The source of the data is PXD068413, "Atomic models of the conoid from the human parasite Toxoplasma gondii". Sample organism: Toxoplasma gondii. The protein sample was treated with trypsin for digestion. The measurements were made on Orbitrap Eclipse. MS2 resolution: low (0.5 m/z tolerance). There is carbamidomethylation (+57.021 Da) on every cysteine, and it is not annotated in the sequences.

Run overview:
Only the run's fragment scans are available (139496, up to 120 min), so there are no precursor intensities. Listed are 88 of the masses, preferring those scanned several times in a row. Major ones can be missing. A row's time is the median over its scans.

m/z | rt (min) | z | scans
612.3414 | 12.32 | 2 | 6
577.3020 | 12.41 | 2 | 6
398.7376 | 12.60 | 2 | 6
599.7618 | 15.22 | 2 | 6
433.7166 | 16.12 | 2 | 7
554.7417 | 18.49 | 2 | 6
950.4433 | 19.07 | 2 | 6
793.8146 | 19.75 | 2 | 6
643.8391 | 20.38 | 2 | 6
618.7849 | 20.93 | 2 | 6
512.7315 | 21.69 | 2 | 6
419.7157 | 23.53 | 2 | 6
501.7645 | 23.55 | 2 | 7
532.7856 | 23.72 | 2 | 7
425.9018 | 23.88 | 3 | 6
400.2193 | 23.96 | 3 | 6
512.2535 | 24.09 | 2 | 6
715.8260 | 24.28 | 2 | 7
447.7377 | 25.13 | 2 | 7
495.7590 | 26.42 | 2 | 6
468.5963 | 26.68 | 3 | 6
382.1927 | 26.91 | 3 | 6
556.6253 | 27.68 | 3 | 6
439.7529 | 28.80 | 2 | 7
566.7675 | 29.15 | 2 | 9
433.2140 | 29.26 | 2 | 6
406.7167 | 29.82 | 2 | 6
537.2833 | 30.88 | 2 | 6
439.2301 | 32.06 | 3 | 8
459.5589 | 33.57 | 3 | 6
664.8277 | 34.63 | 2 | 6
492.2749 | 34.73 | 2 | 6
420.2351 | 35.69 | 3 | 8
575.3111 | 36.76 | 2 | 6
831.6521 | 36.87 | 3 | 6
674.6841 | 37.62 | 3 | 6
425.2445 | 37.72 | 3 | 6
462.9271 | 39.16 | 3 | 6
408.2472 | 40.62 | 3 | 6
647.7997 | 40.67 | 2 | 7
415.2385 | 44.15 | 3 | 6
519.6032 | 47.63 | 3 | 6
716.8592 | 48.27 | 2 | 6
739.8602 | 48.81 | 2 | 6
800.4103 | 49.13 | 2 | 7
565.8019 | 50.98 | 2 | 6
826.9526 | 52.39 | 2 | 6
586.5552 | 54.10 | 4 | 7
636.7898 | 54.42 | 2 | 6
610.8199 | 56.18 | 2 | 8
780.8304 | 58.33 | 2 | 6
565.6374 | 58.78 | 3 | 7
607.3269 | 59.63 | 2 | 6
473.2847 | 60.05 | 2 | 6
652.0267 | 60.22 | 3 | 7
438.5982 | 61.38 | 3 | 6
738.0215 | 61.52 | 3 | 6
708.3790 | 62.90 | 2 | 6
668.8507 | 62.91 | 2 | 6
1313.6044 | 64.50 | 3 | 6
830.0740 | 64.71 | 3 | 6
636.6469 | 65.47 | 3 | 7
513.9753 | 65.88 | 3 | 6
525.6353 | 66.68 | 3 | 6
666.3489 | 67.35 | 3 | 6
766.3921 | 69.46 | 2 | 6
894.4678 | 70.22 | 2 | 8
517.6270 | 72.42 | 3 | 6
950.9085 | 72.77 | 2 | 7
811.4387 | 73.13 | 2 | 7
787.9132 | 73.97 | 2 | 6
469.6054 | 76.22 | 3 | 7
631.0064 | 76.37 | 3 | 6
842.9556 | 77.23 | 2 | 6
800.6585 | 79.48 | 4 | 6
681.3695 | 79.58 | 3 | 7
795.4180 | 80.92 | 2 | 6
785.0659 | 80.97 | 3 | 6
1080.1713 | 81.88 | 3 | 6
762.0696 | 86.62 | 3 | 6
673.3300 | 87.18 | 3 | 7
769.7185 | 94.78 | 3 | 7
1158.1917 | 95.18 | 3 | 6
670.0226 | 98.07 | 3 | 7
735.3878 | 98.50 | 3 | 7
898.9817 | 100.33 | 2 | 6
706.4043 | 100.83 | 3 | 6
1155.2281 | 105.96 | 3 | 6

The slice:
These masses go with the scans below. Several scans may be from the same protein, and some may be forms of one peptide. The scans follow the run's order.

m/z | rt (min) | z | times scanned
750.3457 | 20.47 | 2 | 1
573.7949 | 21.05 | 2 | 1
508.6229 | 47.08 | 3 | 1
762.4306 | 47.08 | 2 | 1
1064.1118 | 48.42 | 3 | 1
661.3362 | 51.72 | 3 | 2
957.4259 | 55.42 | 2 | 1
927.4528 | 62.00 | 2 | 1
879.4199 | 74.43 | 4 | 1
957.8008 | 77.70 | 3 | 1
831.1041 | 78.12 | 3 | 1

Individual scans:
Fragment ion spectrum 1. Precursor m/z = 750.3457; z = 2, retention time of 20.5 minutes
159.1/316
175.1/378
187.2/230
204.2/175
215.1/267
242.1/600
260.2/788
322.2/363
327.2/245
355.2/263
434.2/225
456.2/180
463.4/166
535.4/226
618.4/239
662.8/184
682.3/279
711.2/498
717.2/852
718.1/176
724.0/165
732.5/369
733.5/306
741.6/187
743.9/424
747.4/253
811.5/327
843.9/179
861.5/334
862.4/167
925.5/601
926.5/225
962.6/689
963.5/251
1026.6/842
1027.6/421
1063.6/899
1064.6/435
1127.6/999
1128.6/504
Match: TGTLTTNEM[Oxidation]TCVR
How sure: high, 99%
Source protein: P-type Ca(2+) transporter (Q5IH90)
Ions assigned: b2 = 159.1, y1 = 175.1, b3-18 = 242.1, b3 = 260.2, b4-18 = 355.2, y3 = 434.2, b5-18 = 456.2, y7^2+ = 463.4, y4 = 535.4, y5 = 682.3, p-18^2+ = 741.6, y6 = 811.5, y7 = 925.5, y7 M+1 = 926.5, y8 = 1026.6, y8 M+1 = 1027.6, y9 = 1127.6, y9 M+1 = 1128.6

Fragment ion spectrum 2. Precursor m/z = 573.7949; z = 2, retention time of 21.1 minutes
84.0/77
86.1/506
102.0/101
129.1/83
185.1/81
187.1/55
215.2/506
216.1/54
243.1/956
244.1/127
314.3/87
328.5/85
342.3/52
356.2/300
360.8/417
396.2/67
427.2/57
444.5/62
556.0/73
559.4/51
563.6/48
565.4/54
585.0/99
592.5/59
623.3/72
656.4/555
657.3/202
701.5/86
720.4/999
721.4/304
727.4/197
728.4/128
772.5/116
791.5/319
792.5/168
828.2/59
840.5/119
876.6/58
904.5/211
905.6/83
Match: LEIAPGSQGM[Oxidation]K
How sure: fairly high, 90%
Source protein: P-type Ca(2+) transporter (Q5IH90)
Ions assigned: y1-18 = 129.1, a2 = 215.2, b2 = 243.1, a3 = 328.5, b3 = 356.2, y7^2+ = 360.8, y8^2+ = 396.2, b4 = 427.2, b6-18 = 563.6, y6 = 623.3, y7 = 720.4, y7 M+1 = 721.4, y8 = 791.5, y8 M+1 = 792.5, y9 = 904.5, y9 M+1 = 905.6

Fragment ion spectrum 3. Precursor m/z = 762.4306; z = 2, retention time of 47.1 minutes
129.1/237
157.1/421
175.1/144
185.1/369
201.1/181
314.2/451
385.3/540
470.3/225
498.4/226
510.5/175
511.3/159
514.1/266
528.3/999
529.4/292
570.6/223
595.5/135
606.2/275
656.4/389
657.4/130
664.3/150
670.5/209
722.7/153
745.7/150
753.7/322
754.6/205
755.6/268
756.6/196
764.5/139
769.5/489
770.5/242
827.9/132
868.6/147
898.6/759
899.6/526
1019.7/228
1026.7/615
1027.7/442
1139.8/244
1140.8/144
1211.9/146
Match: ALEALKELQPAQGR
How sure: high, 99%
Source protein: P-type Ca(2+) transporter (Q5IH90)
Ions assigned: a2 or y1-18 = 157.1, y1 = 175.1, b2 = 185.1, b3 = 314.2, b4 = 385.3, a5 = 470.3, b5 = 498.4, y9^2+ = 514.1, y5 = 528.3, y5 M+1 = 529.4, y10^2+ = 570.6, y11^2+ = 606.2, y6 = 656.4, y6 M+1 = 657.4, y12^2+ = 670.5, p-18^2+ = 753.7, b7 = 755.6, y7 = 769.5, y7 M+1 = 770.5, b8 = 868.6, y8 = 898.6, y8 M+1 = 899.6, y9 = 1026.7, y9 M+1 = 1027.7, y10 = 1139.8, y10 M+1 = 1140.8

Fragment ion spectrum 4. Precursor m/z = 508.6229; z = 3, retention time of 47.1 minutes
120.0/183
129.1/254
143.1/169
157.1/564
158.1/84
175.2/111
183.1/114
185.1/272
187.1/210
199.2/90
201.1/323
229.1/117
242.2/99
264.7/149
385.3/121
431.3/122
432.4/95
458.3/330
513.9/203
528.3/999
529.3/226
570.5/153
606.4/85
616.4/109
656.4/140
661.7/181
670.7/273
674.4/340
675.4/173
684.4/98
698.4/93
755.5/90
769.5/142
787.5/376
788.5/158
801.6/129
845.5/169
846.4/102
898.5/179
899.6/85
The same neutral mass as scan 3, in a different charge state and at about the same time. Shared peaks include that scan's y1, y5, y6, y7, y8, y9^2+, y10^2+ and y12^2+.
Match: ALEALKELQPAQGR
How sure: high, 99%
Source protein: P-type Ca(2+) transporter (Q5IH90)
Ions assigned: a2 or y1-18 = 157.1, y1 = 175.2, b2 = 185.1, y5^2+ = 264.7, b4 or y7^2+ = 385.3, y4 = 431.3, y9^2+ = 513.9, y5 = 528.3, y5 M+1 = 529.3, y10^2+ = 570.5, y6 = 656.4, y12^2+ = 670.7, b7 = 755.5, y7 = 769.5, y8 = 898.5, y8 M+1 = 899.6

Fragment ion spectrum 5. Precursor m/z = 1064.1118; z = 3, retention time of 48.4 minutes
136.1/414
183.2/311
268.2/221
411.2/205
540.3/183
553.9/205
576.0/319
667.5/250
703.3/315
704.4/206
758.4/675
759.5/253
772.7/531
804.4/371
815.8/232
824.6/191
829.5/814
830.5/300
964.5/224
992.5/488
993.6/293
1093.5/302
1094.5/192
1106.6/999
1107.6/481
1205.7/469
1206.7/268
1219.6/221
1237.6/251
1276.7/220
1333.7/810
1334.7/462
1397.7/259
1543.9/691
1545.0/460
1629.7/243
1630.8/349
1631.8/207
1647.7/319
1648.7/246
Match: HGTDEYTCEGSCYSPIGAVNYAGSSHSQR
How sure: high, 99%
Source protein: P-type Ca(2+) transporter (Q5IH90)
Ions assigned: imm. Y = 136.1, a3 = 268.2, b4 = 411.2, b5 = 540.3, y10^2+ = 553.9, b10^2+ = 576.0, y13^2+ = 667.5, b6 = 703.3, y7 = 758.4, y7 M+1 = 759.5, y15^2+ = 772.7, b7 = 804.4, b14^2+ = 824.6, y8 = 829.5, y8 M+1 = 830.5, b8 = 964.5, y9 = 992.5, b9 = 1093.5, b9 M+1 = 1094.5, y10 = 1106.6, y10 M+1 = 1107.6, y11 = 1205.7, y11 M+1 = 1206.7, b11-18 = 1219.6, b11 = 1237.6, y12 = 1276.7, y13 = 1333.7, y13 M+1 = 1334.7, b12 = 1397.7, y15 = 1543.9, y15 M+1 = 1545.0, b14-18 = 1629.7, y16 = 1630.8, y16 M+1 = 1631.8, b14 = 1647.7, b14 M+1 = 1648.7

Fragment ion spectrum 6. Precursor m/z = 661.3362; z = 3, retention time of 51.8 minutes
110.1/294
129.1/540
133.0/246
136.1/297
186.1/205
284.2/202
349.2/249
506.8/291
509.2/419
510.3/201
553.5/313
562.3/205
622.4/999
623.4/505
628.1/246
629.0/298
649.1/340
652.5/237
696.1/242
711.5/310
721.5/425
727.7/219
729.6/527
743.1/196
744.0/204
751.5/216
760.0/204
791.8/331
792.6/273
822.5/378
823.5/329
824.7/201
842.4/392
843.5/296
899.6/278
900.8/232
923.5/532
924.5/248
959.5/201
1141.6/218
Match: KLASVETLGCTTVICSDK
How sure: high, 99%
Source protein: P-type Ca(2+) transporter (Q5IH90)
Ions assigned: y1-18 = 129.1, y3 = 349.2, y4 = 509.2, y5 = 622.4, y5 M+1 = 623.4, b7-18 = 711.5, y6 = 721.5, b7 = 729.6, y14^2+ = 791.8, y7 = 822.5, b9 = 899.6, y8 = 923.5, y8 M+1 = 924.5

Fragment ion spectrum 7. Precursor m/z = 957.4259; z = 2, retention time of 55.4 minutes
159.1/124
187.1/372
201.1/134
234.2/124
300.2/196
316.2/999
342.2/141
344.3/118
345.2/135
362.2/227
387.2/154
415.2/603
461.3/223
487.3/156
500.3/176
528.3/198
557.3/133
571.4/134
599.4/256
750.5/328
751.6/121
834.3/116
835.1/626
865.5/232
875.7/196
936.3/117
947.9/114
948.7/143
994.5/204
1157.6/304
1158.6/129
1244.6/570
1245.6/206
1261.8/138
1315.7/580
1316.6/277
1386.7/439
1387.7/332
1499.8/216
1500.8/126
Match: DAEVLAASYEDCEVQSK
How sure: high, 99%
Source protein: P-type Ca(2+) transporter (Q5IH90)
Ions assigned: a2 = 159.1, b2 = 187.1, y2 = 234.2, b3 = 316.2, y3-18 = 344.3, y3-17 = 345.2, y3 = 362.2, b4 = 415.2, y4 = 461.3, a5 = 500.3, b5 = 528.3, a6 = 571.4, b6 = 599.4, y6 = 750.5, y6 M+1 = 751.6, y7 = 865.5, p-18^2+ = 948.7, y8 = 994.5, y9 = 1157.6, y9 M+1 = 1158.6, y10 = 1244.6, y10 M+1 = 1245.6, y11 = 1315.7, y11 M+1 = 1316.6, y12 = 1386.7, y12 M+1 = 1387.7, y13 = 1499.8, y13 M+1 = 1500.8

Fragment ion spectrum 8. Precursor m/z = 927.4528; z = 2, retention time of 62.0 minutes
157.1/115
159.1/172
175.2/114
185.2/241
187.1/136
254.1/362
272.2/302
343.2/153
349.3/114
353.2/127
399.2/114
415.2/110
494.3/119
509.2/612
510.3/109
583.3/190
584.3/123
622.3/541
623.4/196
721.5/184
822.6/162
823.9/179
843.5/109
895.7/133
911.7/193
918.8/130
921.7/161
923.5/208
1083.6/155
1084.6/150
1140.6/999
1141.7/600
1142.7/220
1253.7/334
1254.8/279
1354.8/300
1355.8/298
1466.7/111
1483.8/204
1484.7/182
Against scan 6, the neutral mass is about 128.10 Da lighter. Recurring here: that scan's y3, y4, y5, y6, y7 and y8.
Match: LASVETLGCTTVICSDK
How sure: high, 99%
Source protein: P-type Ca(2+) transporter (Q5IH90)
Ions assigned: a2 = 157.1, b2 = 185.2, b3-18 = 254.1, b3 = 272.2, a4 = 343.2, y3 = 349.3, b4-18 = 353.2, y4 = 509.2, y4 M+1 = 510.3, b6-18 = 583.3, y5 = 622.3, y5 M+1 = 623.4, y6 = 721.5, y7 = 822.6, p-18^2+ = 918.8, y8 = 923.5, y9 = 1083.6, y10 = 1140.6, y10 M+1 = 1141.7, y11 = 1253.7, y11 M+1 = 1254.8, y12 = 1354.8, y12 M+1 = 1355.8, y13-17 = 1466.7, y13 = 1483.8, y13 M+1 = 1484.7

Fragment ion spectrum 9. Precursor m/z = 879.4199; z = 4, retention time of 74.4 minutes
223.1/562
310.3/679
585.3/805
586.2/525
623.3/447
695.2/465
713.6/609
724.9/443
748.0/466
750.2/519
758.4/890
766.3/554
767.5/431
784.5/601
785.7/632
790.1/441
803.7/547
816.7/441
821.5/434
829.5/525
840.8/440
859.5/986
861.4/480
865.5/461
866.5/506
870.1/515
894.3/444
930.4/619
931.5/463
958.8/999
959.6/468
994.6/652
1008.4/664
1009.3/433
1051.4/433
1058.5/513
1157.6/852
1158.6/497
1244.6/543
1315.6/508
Match: VEQSQLTGESVTVNKDAEVLAASYEDCEVQSK picked at isotope +1
How sure: fairly high, 85%
Source protein: P-type Ca(2+) transporter (Q5IH90)
Ions assigned: y7 = 865.5, b17^2+ = 894.3, b18^2+ = 958.8, y8 = 994.6, b19^2+ = 1008.4, y9 = 1157.6, y10 = 1244.6, y11 = 1315.6

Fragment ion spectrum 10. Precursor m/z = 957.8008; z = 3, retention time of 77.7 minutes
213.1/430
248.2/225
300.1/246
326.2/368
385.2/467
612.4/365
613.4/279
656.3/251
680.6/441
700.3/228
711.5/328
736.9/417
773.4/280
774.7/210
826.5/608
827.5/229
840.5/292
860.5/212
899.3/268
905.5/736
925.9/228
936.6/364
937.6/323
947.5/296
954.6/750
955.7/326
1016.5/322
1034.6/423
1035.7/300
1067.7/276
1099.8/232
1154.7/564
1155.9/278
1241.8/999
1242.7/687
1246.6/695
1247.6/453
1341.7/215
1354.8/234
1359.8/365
Match: ASPN[Deamidated]SESGTVSSSPDLLSSLQDVNIHTK
How sure: fairly high, 85%
Source protein: P-type Ca(2+) transporter (Q5IH90)
Ions assigned: y2 = 248.2, y3 = 385.2, y5 = 612.4, b7-18 = 656.3, y6 = 711.5, y7 = 826.5, y7 M+1 = 827.5, y15^2+ = 840.5, y26^3+ = 905.5, y8 = 954.6, y8 M+1 = 955.7, y9 = 1067.7, y21^2+ = 1099.8, y10 = 1154.7, y10 M+1 = 1155.9, y11 = 1241.8, y11 M+1 = 1242.7, y12 = 1354.8

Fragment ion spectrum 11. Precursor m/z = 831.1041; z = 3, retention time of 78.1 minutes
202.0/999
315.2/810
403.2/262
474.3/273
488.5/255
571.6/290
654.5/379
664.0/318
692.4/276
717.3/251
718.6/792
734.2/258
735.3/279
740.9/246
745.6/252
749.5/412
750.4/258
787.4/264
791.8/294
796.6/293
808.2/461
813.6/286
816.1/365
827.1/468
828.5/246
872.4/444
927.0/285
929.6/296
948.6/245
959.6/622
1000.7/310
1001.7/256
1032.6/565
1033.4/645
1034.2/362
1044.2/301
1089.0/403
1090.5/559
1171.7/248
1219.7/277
Match: SNLLFSSTTVASGHAVAVVVATGM[Oxidation]R
How sure: low, 60%
Source protein: P-type Ca(2+) transporter (Q5IH90), if the peptide is right
Ions assigned: b2 = 202.0, b3 = 315.2, y7 or b7 = 749.5, b17-18^2+ = 813.6, y18^2+ or b18^2+ = 872.4, y21^2+ = 1032.6, y22^2+ = 1089.0

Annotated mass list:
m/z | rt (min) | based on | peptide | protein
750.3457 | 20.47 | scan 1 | TGTLTTNEM[Oxidation]TCVR | P-type Ca(2+) transporter (Q5IH90)
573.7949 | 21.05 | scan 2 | LEIAPGSQGM[Oxidation]K | P-type Ca(2+) transporter (Q5IH90)
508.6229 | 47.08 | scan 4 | ALEALKELQPAQGR | P-type Ca(2+) transporter (Q5IH90)
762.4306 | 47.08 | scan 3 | ALEALKELQPAQGR | P-type Ca(2+) transporter (Q5IH90)
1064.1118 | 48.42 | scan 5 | HGTDEYTCEGSCYSPIGAVNYAGSSHSQR | P-type Ca(2+) transporter (Q5IH90)
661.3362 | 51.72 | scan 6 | KLASVETLGCTTVICSDK | P-type Ca(2+) transporter (Q5IH90)
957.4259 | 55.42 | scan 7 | DAEVLAASYEDCEVQSK | P-type Ca(2+) transporter (Q5IH90)
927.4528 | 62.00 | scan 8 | LASVETLGCTTVICSDK | P-type Ca(2+) transporter (Q5IH90)
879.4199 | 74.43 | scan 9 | VEQSQLTGESVTVNKDAEVLAASYEDCEVQSK picked at isotope +1 | P-type Ca(2+) transporter (Q5IH90)
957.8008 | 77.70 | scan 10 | ASPN[Deamidated]SESGTVSSSPDLLSSLQDVNIHTK | P-type Ca(2+) transporter (Q5IH90)
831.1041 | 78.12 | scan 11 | SNLLFSSTTVASGHAVAVVVATGM[Oxidation]R (uncertain) | P-type Ca(2+) transporter (Q5IH90), if the peptide is right

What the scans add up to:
- Scans 1, 2, 3, 4, 5, 6, 7, 8, 9 and 10: 9 peptides of P-type Ca(2+) transporter (Q5IH90). These scans cover residues 17-44, 157-170, 215-246, 379-409, 417-445 and 473-483 of its 1093 residues. Scan 11 may belong here too.